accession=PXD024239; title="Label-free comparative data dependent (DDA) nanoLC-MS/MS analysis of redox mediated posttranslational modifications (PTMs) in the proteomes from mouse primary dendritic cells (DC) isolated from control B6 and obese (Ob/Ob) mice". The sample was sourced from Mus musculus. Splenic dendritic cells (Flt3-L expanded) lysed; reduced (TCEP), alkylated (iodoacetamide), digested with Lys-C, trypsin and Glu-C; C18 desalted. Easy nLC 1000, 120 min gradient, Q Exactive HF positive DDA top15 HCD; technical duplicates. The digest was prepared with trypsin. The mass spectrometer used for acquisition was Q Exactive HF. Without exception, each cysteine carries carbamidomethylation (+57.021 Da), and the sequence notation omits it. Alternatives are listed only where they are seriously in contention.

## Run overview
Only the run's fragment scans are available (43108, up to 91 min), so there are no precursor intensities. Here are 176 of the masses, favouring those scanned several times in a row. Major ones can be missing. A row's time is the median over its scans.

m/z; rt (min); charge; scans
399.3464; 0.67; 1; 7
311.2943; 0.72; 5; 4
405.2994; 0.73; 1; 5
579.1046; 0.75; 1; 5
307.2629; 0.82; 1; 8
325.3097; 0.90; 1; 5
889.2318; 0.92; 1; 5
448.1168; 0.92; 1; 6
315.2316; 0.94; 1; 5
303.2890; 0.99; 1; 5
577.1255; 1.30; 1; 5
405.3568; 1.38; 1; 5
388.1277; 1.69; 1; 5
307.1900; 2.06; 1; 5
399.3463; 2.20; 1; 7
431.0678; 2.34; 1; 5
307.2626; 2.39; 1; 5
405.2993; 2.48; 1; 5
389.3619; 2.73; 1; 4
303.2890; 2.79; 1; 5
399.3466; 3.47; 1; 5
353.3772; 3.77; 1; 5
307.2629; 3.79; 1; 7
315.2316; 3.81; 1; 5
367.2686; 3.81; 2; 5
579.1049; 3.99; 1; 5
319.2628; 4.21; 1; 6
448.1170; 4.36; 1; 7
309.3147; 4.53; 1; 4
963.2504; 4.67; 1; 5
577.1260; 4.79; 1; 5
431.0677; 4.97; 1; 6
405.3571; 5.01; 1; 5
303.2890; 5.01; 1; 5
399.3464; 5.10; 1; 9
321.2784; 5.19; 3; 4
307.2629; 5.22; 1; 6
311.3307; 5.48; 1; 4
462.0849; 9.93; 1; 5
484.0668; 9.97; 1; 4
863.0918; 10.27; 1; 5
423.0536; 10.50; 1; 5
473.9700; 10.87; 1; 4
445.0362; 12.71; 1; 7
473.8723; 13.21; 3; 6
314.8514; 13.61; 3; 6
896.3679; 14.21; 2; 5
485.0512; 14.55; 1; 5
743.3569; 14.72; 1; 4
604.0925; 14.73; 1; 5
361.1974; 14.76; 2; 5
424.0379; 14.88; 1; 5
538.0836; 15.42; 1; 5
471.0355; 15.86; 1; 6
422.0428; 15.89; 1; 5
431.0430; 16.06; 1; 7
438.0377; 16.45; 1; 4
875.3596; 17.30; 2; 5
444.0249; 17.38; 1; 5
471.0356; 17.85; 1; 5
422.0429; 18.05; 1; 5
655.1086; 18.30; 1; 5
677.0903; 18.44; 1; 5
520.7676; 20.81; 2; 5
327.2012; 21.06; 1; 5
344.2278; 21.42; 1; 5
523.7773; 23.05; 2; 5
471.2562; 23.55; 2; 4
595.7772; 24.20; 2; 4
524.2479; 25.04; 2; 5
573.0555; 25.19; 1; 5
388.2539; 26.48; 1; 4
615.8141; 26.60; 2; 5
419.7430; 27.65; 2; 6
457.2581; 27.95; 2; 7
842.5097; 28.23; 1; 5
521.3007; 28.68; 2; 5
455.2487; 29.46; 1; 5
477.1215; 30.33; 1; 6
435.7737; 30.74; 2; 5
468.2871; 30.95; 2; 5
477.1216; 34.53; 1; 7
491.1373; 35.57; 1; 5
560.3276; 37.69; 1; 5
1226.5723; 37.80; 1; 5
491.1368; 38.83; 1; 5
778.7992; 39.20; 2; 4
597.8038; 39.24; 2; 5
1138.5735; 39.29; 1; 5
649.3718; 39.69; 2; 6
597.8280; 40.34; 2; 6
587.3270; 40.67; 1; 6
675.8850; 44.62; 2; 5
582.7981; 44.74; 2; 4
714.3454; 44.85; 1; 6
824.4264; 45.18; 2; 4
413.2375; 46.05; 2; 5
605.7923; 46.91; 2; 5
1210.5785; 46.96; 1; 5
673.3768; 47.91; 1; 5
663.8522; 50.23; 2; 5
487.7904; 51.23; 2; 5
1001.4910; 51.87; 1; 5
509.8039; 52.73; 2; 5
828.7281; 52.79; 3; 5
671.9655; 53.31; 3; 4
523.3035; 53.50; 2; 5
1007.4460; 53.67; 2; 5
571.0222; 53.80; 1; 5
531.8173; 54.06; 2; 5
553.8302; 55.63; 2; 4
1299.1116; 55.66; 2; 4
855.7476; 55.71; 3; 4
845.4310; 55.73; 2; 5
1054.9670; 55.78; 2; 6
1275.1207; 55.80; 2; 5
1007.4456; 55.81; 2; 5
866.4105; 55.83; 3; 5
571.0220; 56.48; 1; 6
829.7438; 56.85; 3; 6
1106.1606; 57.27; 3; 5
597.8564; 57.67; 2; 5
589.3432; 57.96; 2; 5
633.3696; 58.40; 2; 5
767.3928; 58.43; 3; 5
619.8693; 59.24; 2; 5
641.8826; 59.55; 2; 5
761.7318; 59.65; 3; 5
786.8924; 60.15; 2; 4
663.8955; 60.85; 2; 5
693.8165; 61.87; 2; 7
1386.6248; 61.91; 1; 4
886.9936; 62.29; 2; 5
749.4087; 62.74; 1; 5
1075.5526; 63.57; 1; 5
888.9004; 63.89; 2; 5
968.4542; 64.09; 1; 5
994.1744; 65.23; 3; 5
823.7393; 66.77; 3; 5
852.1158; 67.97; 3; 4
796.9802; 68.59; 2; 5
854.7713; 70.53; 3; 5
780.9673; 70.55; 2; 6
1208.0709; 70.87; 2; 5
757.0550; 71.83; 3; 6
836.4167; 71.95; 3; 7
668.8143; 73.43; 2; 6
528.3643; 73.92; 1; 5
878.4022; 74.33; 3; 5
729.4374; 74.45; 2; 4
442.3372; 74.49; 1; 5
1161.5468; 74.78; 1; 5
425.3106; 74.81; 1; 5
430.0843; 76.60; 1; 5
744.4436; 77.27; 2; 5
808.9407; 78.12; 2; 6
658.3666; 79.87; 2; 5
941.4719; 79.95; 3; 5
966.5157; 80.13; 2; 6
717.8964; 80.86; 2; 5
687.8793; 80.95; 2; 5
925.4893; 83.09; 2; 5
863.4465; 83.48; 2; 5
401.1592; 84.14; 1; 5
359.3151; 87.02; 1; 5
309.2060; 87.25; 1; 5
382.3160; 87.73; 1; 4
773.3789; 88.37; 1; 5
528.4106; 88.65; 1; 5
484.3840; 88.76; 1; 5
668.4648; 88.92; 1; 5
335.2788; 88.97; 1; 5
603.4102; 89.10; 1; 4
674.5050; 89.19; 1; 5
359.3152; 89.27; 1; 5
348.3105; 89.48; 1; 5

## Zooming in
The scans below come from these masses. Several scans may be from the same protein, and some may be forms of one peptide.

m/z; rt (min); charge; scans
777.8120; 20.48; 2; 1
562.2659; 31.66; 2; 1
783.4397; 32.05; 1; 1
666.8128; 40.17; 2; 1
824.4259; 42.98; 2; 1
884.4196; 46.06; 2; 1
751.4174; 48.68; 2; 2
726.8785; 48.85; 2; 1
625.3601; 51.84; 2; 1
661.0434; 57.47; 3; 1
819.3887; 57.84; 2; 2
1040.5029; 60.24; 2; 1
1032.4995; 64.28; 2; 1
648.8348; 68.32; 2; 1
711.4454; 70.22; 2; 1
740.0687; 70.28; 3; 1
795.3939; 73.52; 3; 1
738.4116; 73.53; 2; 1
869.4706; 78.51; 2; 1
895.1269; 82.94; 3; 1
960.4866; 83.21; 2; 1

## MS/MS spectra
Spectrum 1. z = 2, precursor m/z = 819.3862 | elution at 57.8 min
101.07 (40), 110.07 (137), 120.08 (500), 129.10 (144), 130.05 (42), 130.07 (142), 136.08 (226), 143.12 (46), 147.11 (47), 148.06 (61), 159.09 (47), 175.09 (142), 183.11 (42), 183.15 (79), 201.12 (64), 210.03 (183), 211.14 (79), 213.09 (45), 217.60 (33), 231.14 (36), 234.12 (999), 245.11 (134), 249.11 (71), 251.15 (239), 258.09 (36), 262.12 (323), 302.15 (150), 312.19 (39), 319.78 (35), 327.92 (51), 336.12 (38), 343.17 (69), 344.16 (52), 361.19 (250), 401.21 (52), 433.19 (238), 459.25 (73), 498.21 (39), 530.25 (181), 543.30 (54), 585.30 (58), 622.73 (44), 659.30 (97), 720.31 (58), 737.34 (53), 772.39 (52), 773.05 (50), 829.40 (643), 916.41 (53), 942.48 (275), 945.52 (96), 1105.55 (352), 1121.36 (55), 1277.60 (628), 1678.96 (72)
Call: NFVGDYLGLEERPE (90%)
Source protein: a variant or close relative of Unconventional myosin-Ie (Myo1e, E9Q634)
Labelled peaks:
148.06 → y1
245.11 → y2
401.21 → y3
530.25 → y4
659.30 → y5
772.39 → y6
829.40 → y7
942.48 → y8
1105.55 → y9
1277.60 → y11
262.12 → b2
361.19 → b3
130.05 → y1-18
343.17 → b3-18
344.16 → b3-17
234.12 → a2
336.12 → internal-GDY
120.08 → imm F
136.08 → imm Y

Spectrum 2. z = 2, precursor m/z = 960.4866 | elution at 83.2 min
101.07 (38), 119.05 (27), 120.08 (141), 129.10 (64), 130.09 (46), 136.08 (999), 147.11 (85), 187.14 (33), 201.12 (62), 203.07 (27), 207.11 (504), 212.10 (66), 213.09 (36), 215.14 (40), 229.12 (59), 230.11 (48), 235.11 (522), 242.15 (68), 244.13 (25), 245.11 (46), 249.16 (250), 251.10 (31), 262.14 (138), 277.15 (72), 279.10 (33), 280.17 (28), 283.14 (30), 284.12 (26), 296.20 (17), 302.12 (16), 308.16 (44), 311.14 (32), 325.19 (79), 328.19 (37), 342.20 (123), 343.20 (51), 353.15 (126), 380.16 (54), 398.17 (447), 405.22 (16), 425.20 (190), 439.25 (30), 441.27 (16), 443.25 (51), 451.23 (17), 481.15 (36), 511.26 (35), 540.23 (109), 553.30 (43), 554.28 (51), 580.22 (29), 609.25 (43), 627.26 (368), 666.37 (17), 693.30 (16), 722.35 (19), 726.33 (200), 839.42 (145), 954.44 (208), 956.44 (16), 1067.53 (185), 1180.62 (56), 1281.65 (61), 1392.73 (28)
Call: SFYIQTLLDIVSDYDK (99%)
Source protein: Beta-hexosaminidase subunit alpha (Hexa, P29416)
Labelled peaks:
147.11 → y1
262.14 → y2
425.20 → y3
540.23 → y4
627.26 → y5
726.33 → y6
839.42 → y7
954.44 → y8
1067.53 → y9
1180.62 → y10
235.11 → b2
398.17 → b3
511.26 → b4
129.10 → y1-18
130.09 → y1-17
244.13 → y2-18
245.11 → y2-17
609.25 → y5-18
380.16 → b3-18
722.35 → b6-18
207.11 → a2
187.14 → internal-TL-28
201.12 → internal-LD-28
203.07 → internal-SD
212.10 → internal-QT-18
215.14 → internal-TL
229.12 → internal-LD
230.11 → internal-QT
242.15 → internal-IQ
249.16 → internal-YI-28
251.10 → internal-DY-28
277.15 → internal-YI
279.10 → internal-DY
283.14 → internal-FY-28
311.14 → internal-FY
325.19 → internal-IQT-18
328.19 → internal-DIV
342.20 → internal-LLD
343.20 → internal-IQT
405.22 → internal-YIQ
441.27 → internal-LDIV
443.25 → internal-TLLD
481.15 → internal-SDYD
101.07 → imm Q
120.08 → imm F
136.08 → imm Y

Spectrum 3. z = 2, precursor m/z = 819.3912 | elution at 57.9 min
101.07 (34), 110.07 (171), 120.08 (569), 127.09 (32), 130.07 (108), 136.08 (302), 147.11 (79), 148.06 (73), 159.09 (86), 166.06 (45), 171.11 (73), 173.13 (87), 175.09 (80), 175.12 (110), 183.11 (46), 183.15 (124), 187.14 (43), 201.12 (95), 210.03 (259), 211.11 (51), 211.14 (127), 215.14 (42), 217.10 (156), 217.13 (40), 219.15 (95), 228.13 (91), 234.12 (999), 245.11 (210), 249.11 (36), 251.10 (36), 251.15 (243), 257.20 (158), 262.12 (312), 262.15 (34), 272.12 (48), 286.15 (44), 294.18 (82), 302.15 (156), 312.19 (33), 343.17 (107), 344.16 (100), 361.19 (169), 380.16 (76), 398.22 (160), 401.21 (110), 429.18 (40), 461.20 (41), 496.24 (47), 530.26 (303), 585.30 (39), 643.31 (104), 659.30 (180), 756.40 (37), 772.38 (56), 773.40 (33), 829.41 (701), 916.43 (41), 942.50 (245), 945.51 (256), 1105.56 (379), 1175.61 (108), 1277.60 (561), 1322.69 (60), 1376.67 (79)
The same precursor as scan 1 and at about the same time. Recurring here: that scan's y3, y4, y5, y6, y7, y8, y9 and y11.
Call: NFVGDYLGLEERPE (99%)
Source protein: a variant or close relative of Unconventional myosin-Ie (Myo1e, E9Q634)
Labelled peaks:
148.06 → y1
245.11 → y2
401.21 → y3
530.26 → y4
659.30 → y5
772.38 → y6
829.41 → y7
942.50 → y8
1105.56 → y9
1277.60 → y11
1376.67 → y12
262.12 → b2
361.19 → b3
343.17 → b3-18
344.16 → b3-17
234.12 → a2
171.11 → internal-LG
272.12 → internal-VGD
120.08 → imm F
136.08 → imm Y

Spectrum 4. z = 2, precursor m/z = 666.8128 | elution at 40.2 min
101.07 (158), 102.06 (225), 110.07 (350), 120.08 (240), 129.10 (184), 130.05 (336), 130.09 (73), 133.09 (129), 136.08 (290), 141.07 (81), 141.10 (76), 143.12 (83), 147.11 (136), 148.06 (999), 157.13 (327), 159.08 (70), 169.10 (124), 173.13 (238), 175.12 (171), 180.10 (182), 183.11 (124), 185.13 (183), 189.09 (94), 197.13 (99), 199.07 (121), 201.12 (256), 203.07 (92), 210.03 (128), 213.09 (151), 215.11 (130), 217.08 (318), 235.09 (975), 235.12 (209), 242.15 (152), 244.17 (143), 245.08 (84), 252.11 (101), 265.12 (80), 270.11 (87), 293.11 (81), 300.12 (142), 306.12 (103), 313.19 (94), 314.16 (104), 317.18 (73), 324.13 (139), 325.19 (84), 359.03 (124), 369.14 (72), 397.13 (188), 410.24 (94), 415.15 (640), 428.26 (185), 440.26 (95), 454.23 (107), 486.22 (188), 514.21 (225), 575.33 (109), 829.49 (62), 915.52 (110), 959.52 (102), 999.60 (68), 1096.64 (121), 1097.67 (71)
Call: AIGTEPDSDVLSE (70%)
Source protein: Importin-5 (Ipo5, Q8BKC5), if the peptide is right
Labelled peaks:
148.06 → y1
235.09 → y2
185.13 → b2
242.15 → b3
130.05 → y1-18
217.08 → y2-18
325.19 → b4-18
454.23 → b5-18
157.13 → a2
300.12 → internal-PDS
415.15 → internal-PDSD
514.21 → internal-PDSDV
102.06 → imm E

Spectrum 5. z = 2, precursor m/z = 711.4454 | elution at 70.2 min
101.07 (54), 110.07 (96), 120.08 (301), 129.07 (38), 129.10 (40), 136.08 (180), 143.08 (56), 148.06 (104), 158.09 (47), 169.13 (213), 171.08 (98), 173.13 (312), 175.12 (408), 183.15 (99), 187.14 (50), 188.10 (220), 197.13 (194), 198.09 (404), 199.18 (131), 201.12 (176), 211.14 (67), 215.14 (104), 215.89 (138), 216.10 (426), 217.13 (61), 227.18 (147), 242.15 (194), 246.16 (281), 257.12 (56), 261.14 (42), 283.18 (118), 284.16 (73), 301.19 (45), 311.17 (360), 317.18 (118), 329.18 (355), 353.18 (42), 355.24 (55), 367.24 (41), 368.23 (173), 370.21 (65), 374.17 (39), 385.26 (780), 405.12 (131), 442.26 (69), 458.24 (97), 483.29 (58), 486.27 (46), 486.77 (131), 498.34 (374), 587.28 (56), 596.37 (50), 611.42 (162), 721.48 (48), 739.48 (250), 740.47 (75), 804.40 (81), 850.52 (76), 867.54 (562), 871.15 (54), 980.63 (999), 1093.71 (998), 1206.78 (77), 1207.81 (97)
Call: NTIILQQLLPLR (99%)
Source protein: Neurolysin, mitochondrial (Nln, Q91YP2)
Labelled peaks:
175.12 → y1
385.26 → y3
498.34 → y4
611.42 → y5
739.48 → y6
867.54 → y7
980.63 → y8
1093.71 → y9
1206.78 → y10
216.10 → b2
329.18 → b3
442.26 → b4
158.09 → y1-17
368.23 → y3-17
850.52 → y7-17
198.09 → b2-18
311.17 → b3-18
188.10 → a2
301.19 → a3
183.15 → internal-LP-28
187.14 → internal-TI-28
197.13 → internal-TI-18
199.18 → internal-II-28
211.14 → internal-LP
215.14 → internal-TI
227.18 → internal-II
242.15 → internal-LQ
257.12 → internal-QQ
355.24 → internal-ILQ
370.21 → internal-LQQ
483.29 → internal-ILQQ
101.07 → imm Q

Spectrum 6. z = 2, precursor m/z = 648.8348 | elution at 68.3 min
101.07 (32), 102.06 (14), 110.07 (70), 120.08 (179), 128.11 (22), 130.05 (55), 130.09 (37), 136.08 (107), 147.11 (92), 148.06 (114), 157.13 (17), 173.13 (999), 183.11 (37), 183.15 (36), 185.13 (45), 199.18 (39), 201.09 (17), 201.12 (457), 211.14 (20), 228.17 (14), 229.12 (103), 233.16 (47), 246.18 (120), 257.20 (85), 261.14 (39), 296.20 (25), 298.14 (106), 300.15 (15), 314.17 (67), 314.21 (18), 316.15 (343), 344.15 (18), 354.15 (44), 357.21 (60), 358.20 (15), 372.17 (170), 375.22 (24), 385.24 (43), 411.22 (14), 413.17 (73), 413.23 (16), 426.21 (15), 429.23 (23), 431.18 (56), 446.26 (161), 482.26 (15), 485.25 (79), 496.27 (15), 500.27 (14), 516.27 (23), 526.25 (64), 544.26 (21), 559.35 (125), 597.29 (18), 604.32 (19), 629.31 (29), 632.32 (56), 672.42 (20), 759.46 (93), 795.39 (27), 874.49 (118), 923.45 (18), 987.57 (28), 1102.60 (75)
Call: SFHIFYQLIE (99%)
Source protein: Unconventional myosin-Ie (Myo1e, E9Q634)
Labelled peaks:
148.06 → y1
261.14 → y2
372.17 → b3
485.25 → b4
632.32 → b5
795.39 → b6
923.45 → b7
130.05 → y1-18
354.15 → b3-18
101.07 → imm Q
102.06 → imm E
110.07 → imm H
120.08 → imm F
136.08 → imm Y

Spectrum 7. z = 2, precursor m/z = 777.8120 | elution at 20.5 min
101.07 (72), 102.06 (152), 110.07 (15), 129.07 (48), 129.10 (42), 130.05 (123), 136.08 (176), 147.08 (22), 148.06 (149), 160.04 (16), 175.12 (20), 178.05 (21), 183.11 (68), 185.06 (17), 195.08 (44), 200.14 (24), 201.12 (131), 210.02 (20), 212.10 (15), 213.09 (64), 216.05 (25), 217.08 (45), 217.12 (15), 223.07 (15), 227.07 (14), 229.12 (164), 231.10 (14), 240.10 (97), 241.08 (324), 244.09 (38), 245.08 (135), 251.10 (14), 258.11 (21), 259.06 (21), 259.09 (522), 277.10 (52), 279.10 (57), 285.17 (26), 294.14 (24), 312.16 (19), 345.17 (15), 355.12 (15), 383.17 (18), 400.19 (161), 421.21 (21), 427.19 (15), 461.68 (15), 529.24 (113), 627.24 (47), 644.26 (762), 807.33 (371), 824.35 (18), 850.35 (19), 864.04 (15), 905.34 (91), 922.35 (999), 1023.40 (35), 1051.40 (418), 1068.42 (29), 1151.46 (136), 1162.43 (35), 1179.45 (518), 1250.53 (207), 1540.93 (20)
Call: RQDEDYDEQVEE (99%)
Source protein: Importin-5 (Ipo5, Q8BKC5)
Labelled peaks:
148.06 → y1
277.10 → y2
285.17 → b2
400.19 → b3
529.24 → b4
644.26 → b5
807.33 → b6
922.35 → b7
461.68 → b7^2
1051.40 → b8
1179.45 → b9
130.05 → y1-18
259.09 → y2-18
383.17 → b3-17
627.24 → b5-17
1162.43 → b9-17
1023.40 → a8
1151.46 → a9
201.12 → internal-VE-28
217.08 → internal-DE-28
227.07 → internal-DE-18
229.12 → internal-VE
240.10 → internal-EQ-18
244.09 → internal-QD
245.08 → internal-DE
251.10 → internal-DY-28
258.11 → internal-EQ
279.10 → internal-DY
101.07 → imm Q
102.06 → imm E
136.08 → imm Y

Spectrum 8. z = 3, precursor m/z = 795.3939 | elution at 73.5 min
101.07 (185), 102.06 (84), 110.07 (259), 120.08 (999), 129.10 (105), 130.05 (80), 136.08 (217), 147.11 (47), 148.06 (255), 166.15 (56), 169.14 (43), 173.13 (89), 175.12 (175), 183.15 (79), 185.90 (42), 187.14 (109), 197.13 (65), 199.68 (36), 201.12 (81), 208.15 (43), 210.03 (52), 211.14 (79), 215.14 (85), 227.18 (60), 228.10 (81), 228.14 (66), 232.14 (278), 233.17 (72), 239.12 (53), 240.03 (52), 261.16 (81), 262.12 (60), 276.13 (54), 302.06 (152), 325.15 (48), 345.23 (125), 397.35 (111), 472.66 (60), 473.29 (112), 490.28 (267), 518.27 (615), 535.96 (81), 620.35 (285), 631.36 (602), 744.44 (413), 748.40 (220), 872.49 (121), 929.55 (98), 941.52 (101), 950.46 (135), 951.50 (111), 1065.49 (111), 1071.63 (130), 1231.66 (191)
Call: (pyro)-QGVLHLLQSVNM(ox)DSDQFQLGR (99%)
Source protein: Unconventional myosin-Ie (Myo1e, E9Q634)
Labelled peaks:
175.12 → y1
232.14 → y2
345.23 → y3
473.29 → y4
620.35 → y5
748.40 → y6
950.46 → y8
1065.49 → y9
518.27 → b5
631.36 → b6
744.44 → b7
872.49 → b8
941.52 → b9-18
490.28 → a5
227.18 → internal-LL
276.13 → internal-QF
101.07 → imm Q
110.07 → imm H
120.08 → imm F

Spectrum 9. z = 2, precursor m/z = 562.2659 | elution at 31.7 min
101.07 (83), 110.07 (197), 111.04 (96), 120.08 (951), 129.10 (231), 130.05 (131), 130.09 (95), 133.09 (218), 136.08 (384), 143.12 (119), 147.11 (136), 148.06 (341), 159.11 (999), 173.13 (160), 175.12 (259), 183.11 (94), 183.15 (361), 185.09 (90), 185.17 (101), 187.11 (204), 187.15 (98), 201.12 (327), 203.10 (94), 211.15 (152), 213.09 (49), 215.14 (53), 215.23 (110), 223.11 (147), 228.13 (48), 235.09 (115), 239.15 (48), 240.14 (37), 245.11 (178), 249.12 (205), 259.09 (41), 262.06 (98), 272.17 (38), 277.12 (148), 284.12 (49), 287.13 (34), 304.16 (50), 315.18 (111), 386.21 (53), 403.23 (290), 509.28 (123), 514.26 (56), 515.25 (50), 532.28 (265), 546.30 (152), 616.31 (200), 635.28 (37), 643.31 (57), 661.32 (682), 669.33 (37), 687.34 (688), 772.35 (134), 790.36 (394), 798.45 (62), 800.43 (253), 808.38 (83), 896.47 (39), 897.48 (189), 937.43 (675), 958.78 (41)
Call: SVFEEEVRE (99%)
Source protein: Lamin-B2 (Lmnb2, P21619)
Labelled peaks:
148.06 → y1
304.16 → y2
403.23 → y3
532.28 → y4
661.32 → y5
790.36 → y6
937.43 → y7
187.11 → b2
130.05 → y1-18
287.13 → y2-17
514.26 → y4-18
515.25 → y4-17
643.31 → y5-18
772.35 → y6-18
159.11 → a2
249.12 → internal-FE-28
259.09 → internal-EE
277.12 → internal-FE
120.08 → imm F

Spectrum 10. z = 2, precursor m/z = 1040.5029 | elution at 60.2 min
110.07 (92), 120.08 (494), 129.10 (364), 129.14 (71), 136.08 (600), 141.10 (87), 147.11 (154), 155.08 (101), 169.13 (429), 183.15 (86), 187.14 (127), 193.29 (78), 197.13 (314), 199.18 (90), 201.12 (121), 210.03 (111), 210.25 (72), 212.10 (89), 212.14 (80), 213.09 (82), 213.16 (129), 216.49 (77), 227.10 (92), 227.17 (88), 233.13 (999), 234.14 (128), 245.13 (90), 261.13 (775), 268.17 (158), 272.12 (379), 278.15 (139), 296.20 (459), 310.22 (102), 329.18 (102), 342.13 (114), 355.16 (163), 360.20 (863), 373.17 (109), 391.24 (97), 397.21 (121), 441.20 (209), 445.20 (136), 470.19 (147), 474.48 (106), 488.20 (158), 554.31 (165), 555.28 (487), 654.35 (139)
Call: M(ox)LVGDTPFYADSLVGTYSK (75%)
Source protein: Rho-associated protein kinase 1 (Rock1, P70335) (or a close relative), if the peptide is right
Labelled peaks:
147.11 → y1
234.14 → y2
397.21 → y3
555.28 → y5
654.35 → y6
261.13 → b2
360.20 → b3
129.10 → y1-18
197.13 → b2-64
296.20 → b3-64
233.13 → a2
201.12 → internal-SL
213.16 → internal-LV
245.13 → internal-PF
272.12 → internal-VGD
373.17 → internal-VGDT
120.08 → imm F
136.08 → imm Y

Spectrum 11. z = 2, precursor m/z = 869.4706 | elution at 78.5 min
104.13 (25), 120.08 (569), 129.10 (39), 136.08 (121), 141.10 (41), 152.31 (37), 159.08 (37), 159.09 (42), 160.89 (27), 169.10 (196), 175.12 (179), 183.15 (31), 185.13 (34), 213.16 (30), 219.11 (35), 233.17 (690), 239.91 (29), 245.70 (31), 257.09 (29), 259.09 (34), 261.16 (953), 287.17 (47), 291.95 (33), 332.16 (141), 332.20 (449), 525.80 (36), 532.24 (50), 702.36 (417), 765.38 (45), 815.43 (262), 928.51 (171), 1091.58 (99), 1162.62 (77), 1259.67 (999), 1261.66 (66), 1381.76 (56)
Call: FLAFPAYLLGINQDR (99%)
Source protein: Unconventional myosin-Ie (Myo1e, E9Q634)
Labelled peaks:
175.12 → y1
532.24 → y4
702.36 → y6
815.43 → y7
928.51 → y8
1091.58 → y9
1162.62 → y10
1259.67 → y11
261.16 → b2
332.20 → b3
233.17 → a2
141.10 → internal-PA-28
169.10 → internal-PA
185.13 → internal-LA
219.11 → internal-AF
332.16 → internal-PAY
120.08 → imm F
136.08 → imm Y

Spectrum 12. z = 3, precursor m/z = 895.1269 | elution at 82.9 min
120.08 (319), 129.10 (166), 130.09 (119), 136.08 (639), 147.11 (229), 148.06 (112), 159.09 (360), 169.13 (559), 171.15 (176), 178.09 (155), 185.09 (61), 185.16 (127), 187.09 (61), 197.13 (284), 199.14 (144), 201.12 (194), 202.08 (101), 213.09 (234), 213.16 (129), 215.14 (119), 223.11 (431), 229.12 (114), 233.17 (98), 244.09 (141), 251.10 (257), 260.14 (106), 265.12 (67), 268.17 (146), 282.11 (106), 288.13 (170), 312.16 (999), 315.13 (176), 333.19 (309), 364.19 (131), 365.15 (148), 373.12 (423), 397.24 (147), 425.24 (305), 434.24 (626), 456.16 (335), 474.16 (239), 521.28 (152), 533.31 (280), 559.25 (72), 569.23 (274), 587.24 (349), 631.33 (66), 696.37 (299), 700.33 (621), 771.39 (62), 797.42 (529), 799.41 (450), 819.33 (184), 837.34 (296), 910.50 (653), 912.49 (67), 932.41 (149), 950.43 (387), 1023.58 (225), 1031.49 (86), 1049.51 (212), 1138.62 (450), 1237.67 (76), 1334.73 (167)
Call: YSPDCTIIVVSNPVDILTYVTWK (99%)
Source protein: L-lactate dehydrogenase B chain (Ldhb, P16125)
Labelled peaks:
147.11 → y1
333.19 → y2
434.24 → y3
533.31 → y4
696.37 → y5
797.42 → y6
910.50 → y7
1023.58 → y8
1138.62 → y9
1237.67 → y10
1334.73 → y11
251.10 → b2
837.34 → b7
950.43 → b8
1049.51 → b9
129.10 → y1-18
130.09 → y1-17
819.33 → b7-18
932.41 → b8-18
1031.49 → b9-18
223.11 → a2
169.13 → internal-PV-28
171.15 → internal-VV-28
185.09 → internal-SP
185.16 → internal-IV-28
197.13 → internal-PV
199.14 → internal-VV
201.12 → internal-VT
202.08 → internal-SN
213.09 → internal-PD
213.16 → internal-IV
215.14 → internal-TI
229.12 → internal-DI
260.14 → internal-TW-28
265.12 → internal-TY
288.13 → internal-TW
312.16 → internal-PVD
364.19 → internal-TYV
373.12 → internal-PDC
425.24 → internal-PVDI
474.16 → internal-PDCT
700.33 → internal-PDCTII
136.08 → imm Y
159.09 → imm W

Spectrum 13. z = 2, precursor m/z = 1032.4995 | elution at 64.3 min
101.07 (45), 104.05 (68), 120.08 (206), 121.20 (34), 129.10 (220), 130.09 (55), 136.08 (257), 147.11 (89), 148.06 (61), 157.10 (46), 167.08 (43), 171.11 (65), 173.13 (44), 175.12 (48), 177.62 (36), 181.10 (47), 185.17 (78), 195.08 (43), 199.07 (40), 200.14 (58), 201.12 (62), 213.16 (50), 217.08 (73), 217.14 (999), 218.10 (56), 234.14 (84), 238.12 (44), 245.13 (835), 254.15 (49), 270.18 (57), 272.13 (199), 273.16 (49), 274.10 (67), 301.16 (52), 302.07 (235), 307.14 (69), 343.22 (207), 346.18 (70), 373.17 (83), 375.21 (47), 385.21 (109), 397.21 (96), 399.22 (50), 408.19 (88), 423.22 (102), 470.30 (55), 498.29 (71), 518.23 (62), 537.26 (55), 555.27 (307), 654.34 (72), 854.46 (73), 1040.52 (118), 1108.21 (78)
Call: MLVGDTPFYADSLVGTYSK (90%)
Source protein: Rho-associated protein kinase 1 (Rock1, P70335) (or a close relative)
Labelled peaks:
147.11 → y1
234.14 → y2
397.21 → y3
555.27 → y5
654.34 → y6
854.46 → y8
1040.52 → y10
245.13 → b2
129.10 → y1-18
130.09 → y1-17
217.14 → a2
157.10 → internal-VG
173.13 → internal-SL-28
185.17 → internal-LV-28
199.07 → internal-DT-18
201.12 → internal-SL
213.16 → internal-LV
217.08 → internal-DT
270.18 → internal-LVG
272.13 → internal-VGD
274.10 → internal-GDT
373.17 → internal-VGDT
385.21 → internal-LVGD
408.19 → internal-PFY
104.05 → imm M
120.08 → imm F
136.08 → imm Y

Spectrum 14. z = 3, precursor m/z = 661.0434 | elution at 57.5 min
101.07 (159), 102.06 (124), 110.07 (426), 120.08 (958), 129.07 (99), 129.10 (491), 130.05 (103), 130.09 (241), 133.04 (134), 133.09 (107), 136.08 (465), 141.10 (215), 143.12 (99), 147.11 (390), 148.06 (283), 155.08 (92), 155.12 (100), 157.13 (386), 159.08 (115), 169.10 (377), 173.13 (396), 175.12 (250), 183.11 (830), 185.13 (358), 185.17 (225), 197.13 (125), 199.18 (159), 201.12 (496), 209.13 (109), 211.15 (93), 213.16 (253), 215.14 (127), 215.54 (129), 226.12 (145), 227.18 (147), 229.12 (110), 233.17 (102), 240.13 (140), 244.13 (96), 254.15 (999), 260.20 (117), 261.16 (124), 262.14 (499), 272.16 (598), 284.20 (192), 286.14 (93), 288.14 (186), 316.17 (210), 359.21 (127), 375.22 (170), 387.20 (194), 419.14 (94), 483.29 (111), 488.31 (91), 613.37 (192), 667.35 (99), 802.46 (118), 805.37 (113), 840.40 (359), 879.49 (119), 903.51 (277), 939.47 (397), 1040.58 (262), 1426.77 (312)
Call: LSALVAPAFAHTSQVLIDK (99%)
Source protein: Multifunctional protein CAD (Cad, B2RQC6)
Labelled peaks:
147.11 → y1
262.14 → y2
375.22 → y3
488.31 → y4
802.46 → y7
903.51 → y8
1040.58 → y9
1426.77 → y13
201.12 → b2
272.16 → b3
129.10 → y1-18
130.09 → y1-17
244.13 → y2-18
183.11 → b2-18
254.15 → b3-18
173.13 → a2
141.10 → internal-AP-28
157.13 → internal-AL-28
159.08 → internal-SA
169.10 → internal-AP
185.13 → internal-AL
185.17 → internal-LV-28
199.18 → internal-LI-28
213.16 → internal-LV
227.18 → internal-LI
229.12 → internal-ID
240.13 → internal-APA
284.20 → internal-ALV
316.17 → internal-PAF
387.20 → internal-APAF
101.07 → imm Q
110.07 → imm H
120.08 → imm F

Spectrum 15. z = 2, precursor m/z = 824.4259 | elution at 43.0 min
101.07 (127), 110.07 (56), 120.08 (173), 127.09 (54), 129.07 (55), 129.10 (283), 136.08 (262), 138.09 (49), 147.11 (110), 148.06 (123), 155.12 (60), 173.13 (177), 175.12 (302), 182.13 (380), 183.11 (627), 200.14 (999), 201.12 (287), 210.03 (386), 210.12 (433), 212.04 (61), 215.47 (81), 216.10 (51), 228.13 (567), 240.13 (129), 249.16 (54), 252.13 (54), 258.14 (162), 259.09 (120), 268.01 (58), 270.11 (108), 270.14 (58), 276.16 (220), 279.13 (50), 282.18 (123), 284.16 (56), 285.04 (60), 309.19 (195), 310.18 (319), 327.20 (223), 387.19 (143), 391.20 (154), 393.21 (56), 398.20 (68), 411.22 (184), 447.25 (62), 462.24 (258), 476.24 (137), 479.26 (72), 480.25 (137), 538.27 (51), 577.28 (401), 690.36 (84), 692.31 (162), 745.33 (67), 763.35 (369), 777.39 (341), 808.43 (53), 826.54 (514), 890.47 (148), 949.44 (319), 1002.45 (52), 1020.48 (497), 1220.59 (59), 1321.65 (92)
Call: QVVTSIASVADTAEEK (99%)
Source protein: Importin-5 (Ipo5, Q8BKC5)
Labelled peaks:
147.11 → y1
276.16 → y2
476.24 → y4
577.28 → y5
692.31 → y6
763.35 → y7
949.44 → y9
1020.48 → y10
1220.59 → y12
1321.65 → y13
228.13 → b2
327.20 → b3
129.10 → y1-18
258.14 → y2-18
387.19 → y3-18
745.33 → y7-18
210.12 → b2-18
309.19 → b3-18
310.18 → b3-17
411.22 → b4-17
101.07 → a1
200.14 → a2
173.13 → internal-VT-28
183.11 → internal-VT-18
201.12 → internal-VT
259.09 → internal-EE

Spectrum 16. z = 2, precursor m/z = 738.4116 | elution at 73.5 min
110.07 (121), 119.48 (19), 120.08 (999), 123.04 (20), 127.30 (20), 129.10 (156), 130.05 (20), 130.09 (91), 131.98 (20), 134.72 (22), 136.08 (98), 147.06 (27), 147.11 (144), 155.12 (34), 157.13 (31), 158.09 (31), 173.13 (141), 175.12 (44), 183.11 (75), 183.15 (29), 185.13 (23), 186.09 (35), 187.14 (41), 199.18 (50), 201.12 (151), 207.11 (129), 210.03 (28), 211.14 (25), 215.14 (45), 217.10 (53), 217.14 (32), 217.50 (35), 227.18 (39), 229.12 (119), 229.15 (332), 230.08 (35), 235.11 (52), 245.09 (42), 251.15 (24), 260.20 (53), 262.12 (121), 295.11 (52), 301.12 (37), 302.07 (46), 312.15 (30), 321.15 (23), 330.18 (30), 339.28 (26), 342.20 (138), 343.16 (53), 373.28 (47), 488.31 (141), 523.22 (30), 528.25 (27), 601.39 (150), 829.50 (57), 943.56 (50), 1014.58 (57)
Call: LSFNANDIIDIIK (99%)
Source protein: Unconventional myosin-Ie (Myo1e, E9Q634)
Labelled peaks:
147.11 → y1
260.20 → y2
373.28 → y3
488.31 → y4
601.39 → y5
829.50 → y7
943.56 → y8
1014.58 → y9
201.12 → b2
129.10 → y1-18
130.09 → y1-17
183.11 → b2-18
330.18 → b3-18
173.13 → a2
158.09 → internal-NA-28
186.09 → internal-NA
199.18 → internal-II-28
207.11 → internal-SF-28
217.10 → internal-SF-18
227.18 → internal-II
229.12 → internal-DI
230.08 → internal-ND
235.11 → internal-SF
262.12 → internal-FN
301.12 → internal-AND
342.20 → internal-DII
343.16 → internal-NDI
120.08 → imm F

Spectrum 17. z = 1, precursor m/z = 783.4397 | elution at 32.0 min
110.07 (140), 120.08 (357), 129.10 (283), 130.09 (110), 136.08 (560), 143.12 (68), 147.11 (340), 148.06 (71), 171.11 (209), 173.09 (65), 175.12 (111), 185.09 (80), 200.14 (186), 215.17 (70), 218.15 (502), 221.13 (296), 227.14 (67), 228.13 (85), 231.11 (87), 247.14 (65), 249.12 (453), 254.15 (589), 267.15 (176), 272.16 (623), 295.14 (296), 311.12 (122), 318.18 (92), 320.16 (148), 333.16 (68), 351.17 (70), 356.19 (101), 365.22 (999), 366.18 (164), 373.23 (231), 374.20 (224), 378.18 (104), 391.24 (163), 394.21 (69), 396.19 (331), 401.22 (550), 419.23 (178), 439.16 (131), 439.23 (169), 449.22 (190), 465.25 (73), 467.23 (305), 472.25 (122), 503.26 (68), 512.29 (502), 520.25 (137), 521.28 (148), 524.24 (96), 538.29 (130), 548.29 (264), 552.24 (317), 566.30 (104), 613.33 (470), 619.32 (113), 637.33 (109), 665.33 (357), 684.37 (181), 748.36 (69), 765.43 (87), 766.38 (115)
Call: LSAFFAK (50%); else LSAFAFK (25%)
The order of two neighbouring residues is in doubt.
Labelled peaks for the first candidate:
147.11 → y1
218.15 → y2
365.22 → y3
512.29 → y4
272.16 → b3
419.23 → b4
566.30 → b5
637.33 → b6
129.10 → y1-18
200.14 → y2-18
401.22 → b4-18
548.29 → b5-18
619.32 → b6-18
765.43 → precursor-18
120.08 → imm F

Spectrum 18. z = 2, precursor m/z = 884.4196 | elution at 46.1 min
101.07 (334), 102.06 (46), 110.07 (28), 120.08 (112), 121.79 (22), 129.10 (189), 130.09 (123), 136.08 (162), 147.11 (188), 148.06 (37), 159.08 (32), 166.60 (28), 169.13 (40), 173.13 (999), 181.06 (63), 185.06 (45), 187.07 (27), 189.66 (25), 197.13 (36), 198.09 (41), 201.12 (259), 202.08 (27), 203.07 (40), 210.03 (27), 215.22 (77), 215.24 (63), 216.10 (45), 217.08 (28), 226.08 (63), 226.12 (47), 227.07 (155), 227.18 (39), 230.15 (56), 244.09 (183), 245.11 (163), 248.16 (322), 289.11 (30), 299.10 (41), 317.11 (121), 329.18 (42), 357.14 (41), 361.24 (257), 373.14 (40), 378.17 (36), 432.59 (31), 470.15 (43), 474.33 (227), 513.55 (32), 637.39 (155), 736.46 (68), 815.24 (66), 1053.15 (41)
Call: SLQDEDDNDVYILTK (99%)
Source protein: Importin-5 (Ipo5, Q8BKC5)
Labelled peaks:
147.11 → y1
248.16 → y2
361.24 → y3
474.33 → y4
736.46 → y6
201.12 → b2
329.18 → b3
129.10 → y1-18
130.09 → y1-17
230.15 → y2-18
173.13 → a2
216.10 → internal-QD-28
227.18 → internal-IL
244.09 → internal-QD
373.14 → internal-QDE
378.17 → internal-DVY
101.07 → imm Q
102.06 → imm E
136.08 → imm Y

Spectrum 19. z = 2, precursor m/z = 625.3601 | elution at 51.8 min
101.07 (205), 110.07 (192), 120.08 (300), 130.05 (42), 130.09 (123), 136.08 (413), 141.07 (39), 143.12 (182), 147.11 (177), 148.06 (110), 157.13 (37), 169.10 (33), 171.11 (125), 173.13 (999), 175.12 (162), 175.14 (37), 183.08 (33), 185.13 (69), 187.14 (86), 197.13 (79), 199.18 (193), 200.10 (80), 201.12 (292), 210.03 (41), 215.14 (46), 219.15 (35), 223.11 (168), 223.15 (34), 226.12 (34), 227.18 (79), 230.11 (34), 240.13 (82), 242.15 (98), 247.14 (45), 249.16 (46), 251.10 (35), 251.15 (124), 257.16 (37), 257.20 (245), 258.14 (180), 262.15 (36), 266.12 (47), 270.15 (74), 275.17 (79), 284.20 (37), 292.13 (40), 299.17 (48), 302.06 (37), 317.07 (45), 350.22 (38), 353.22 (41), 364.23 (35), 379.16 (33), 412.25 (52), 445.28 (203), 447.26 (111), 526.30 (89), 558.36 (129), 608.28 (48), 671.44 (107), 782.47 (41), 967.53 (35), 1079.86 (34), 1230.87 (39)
Call: SLSYQLLGLQK (99%)
Source protein: Lamin-B2 (Lmnb2, P21619)
Labelled peaks:
147.11 → y1
275.17 → y2
445.28 → y4
558.36 → y5
671.44 → y6
201.12 → b2
130.09 → y1-17
257.16 → y2-18
258.14 → y2-17
782.47 → y7-17
270.15 → b3-18
173.13 → a2
143.12 → internal-LG-28
171.11 → internal-LG
199.18 → internal-LL-28
223.11 → internal-SY-28
227.18 → internal-LL
242.15 → internal-QL
251.10 → internal-SY
284.20 → internal-LLG
292.13 → internal-YQ
299.17 → internal-GLQ
379.16 → internal-SYQ
412.25 → internal-QLLG
101.07 → imm Q
136.08 → imm Y

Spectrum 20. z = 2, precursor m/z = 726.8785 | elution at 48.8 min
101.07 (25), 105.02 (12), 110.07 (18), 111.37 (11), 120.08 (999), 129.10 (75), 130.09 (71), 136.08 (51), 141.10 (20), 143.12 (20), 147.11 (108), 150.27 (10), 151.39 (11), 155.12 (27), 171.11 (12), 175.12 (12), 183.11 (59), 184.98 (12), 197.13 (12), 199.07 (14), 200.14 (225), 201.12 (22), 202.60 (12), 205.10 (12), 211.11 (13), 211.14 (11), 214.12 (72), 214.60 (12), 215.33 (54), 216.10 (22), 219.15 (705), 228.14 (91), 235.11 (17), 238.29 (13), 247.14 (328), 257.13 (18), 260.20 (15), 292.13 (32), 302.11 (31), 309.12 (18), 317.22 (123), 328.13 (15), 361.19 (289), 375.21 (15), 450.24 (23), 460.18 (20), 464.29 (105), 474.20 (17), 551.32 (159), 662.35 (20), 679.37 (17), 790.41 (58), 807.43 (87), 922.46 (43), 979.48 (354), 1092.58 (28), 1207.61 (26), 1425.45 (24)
Call: FVNLGDQQSFGIK (99%)
Source protein: Importin-5 (Ipo5, Q8BKC5) (or a close relative)
Labelled peaks:
147.11 → y1
260.20 → y2
317.22 → y3
464.29 → y4
551.32 → y5
679.37 → y6
807.43 → y7
922.46 → y8
979.48 → y9
1092.58 → y10
247.14 → b2
361.19 → b3
129.10 → y1-18
130.09 → y1-17
662.35 → y6-17
790.41 → y7-17
219.15 → a2
143.12 → internal-LG-28
171.11 → internal-LG
200.14 → internal-NL-28
205.10 → internal-FG
214.12 → internal-VN
216.10 → internal-QS
228.14 → internal-NL
235.11 → internal-SF
292.13 → internal-SFG
101.07 → imm Q
120.08 → imm F

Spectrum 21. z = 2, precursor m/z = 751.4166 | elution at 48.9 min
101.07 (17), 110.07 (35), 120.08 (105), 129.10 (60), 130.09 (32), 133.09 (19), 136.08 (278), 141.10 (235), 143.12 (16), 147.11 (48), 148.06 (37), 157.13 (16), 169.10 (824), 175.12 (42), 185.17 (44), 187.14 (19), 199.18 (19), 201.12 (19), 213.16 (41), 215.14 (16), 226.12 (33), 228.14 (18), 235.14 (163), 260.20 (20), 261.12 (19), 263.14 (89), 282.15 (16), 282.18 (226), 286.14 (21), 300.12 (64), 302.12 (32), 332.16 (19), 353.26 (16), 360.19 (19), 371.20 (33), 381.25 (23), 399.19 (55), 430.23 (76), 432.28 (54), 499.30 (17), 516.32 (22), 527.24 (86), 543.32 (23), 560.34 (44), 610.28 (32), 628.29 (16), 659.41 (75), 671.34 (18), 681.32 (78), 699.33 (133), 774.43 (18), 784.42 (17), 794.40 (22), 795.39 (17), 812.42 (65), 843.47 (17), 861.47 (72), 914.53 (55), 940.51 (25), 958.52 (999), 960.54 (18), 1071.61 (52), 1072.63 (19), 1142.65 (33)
Call: VYPALPSDVQTAIK (99%)
Source protein: Importin-5 (Ipo5, Q8BKC5)
Labelled peaks:
147.11 → y1
260.20 → y2
432.28 → y4
560.34 → y5
659.41 → y6
774.43 → y7
861.47 → y8
958.52 → y9
1071.61 → y10
1142.65 → y11
263.14 → b2
360.19 → b3
129.10 → y1-18
130.09 → y1-17
543.32 → y5-17
940.51 → y9-18
235.14 → a2
141.10 → internal-PA-28
169.10 → internal-PA
228.14 → internal-VQ
261.12 → internal-YP
282.18 → internal-PAL
300.12 → internal-PSD
332.16 → internal-YPA
399.19 → internal-PSDV
527.24 → internal-PSDVQ
628.29 → internal-PSDVQT
101.07 → imm Q
136.08 → imm Y

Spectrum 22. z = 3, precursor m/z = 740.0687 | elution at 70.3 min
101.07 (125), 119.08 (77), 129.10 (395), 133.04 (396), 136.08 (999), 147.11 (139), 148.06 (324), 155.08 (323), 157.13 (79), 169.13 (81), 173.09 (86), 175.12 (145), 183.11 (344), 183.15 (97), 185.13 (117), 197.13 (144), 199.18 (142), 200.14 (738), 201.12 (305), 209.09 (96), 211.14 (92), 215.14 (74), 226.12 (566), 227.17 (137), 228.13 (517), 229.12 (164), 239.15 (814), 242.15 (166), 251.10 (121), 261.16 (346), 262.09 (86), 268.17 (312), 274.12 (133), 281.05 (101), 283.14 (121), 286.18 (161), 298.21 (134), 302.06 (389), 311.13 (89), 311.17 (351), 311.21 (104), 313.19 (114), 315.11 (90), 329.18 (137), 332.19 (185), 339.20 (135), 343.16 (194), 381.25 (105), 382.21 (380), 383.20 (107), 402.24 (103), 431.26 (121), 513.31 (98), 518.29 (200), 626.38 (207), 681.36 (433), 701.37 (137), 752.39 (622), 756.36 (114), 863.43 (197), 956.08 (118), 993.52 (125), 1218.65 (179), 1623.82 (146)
Call: NLTALLLTCPGALQAYSVANK (99%)
Source protein: Phosphoinositide 3-kinase adapter protein 1 (Pik3ap1, Q9EQ32)
Labelled peaks:
147.11 → y1
261.16 → y2
332.19 → y3
431.26 → y4
518.29 → y5
681.36 → y6
752.39 → y7
1218.65 → y12
228.13 → b2
329.18 → b3
513.31 → b5
626.38 → b6
129.10 → y1-18
863.43 → y8-17
311.17 → b3-18
382.21 → b4-18
383.20 → b4-17
200.14 → a2
155.08 → internal-PG
157.13 → internal-AL-28
173.09 → internal-TA
185.13 → internal-AL
197.13 → internal-LT-18
199.18 → internal-LL-28
215.14 → internal-LT
226.12 → internal-PGA
227.17 → internal-LL
242.15 → internal-LQ
251.10 → internal-YS
262.09 → internal-TC
268.17 → internal-LTA-18
286.18 → internal-LTA
298.21 → internal-ALL
313.19 → internal-ALQ
339.20 → internal-PGAL
101.07 → imm Q
133.04 → imm C(cam)
136.08 → imm Y

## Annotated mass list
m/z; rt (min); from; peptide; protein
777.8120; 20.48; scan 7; RQDEDYDEQVEE; Ipo5
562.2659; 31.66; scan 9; SVFEEEVRE; Lmnb2
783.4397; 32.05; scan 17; LSAFFAK (uncertain); -
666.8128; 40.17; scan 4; AIGTEPDSDVLSE (uncertain); Ipo5, if the peptide is right
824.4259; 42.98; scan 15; QVVTSIASVADTAEEK; Ipo5
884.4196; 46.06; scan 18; SLQDEDDNDVYILTK; Ipo5
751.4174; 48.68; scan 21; VYPALPSDVQTAIK; Ipo5
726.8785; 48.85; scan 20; FVNLGDQQSFGIK; Ipo5 (or a close relative)
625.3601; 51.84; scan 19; SLSYQLLGLQK; Lmnb2
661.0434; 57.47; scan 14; LSALVAPAFAHTSQVLIDK; Cad
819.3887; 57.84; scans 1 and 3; NFVGDYLGLEERPE; a variant or close relative of Myo1e
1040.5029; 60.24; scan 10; M(ox)LVGDTPFYADSLVGTYSK (uncertain); Rock1 (or a close relative), if the peptide is right
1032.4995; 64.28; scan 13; MLVGDTPFYADSLVGTYSK; Rock1 (or a close relative)
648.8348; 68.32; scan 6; SFHIFYQLIE; Myo1e
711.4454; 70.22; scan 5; NTIILQQLLPLR; Nln
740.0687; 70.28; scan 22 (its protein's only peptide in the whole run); NLTALLLTCPGALQAYSVANK; Pik3ap1 (rests on one peptide)
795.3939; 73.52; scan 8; (pyro)-QGVLHLLQSVNM(ox)DSDQFQLGR; Myo1e
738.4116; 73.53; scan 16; LSFNANDIIDIIK; Myo1e
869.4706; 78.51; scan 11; FLAFPAYLLGINQDR; Myo1e
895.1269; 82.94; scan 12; YSPDCTIIVVSNPVDILTYVTWK; Ldhb
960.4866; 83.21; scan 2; SFYIQTLLDIVSDYDK; Hexa

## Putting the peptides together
- Scans 1, 3, 6, 8, 11 and 16: 5 peptides of Unconventional myosin-Ie (Myo1e, E9Q634) or of its close relatives.
- Scans 7, 15, 18, 20 and 21: 5 peptides of Importin-5 (Ipo5, Q8BKC5). These scans cover residues 77-90, 511-526, 659-671 and 815-841 of its 1097 residues. 1 of the peptides could also come from a close relative. Scan 4 may belong here too.
- Scans 9 and 19: 2 peptides of Lamin-B2 (Lmnb2, P21619). These scans cover residues 202-210 and 294-304 of its 596 residues.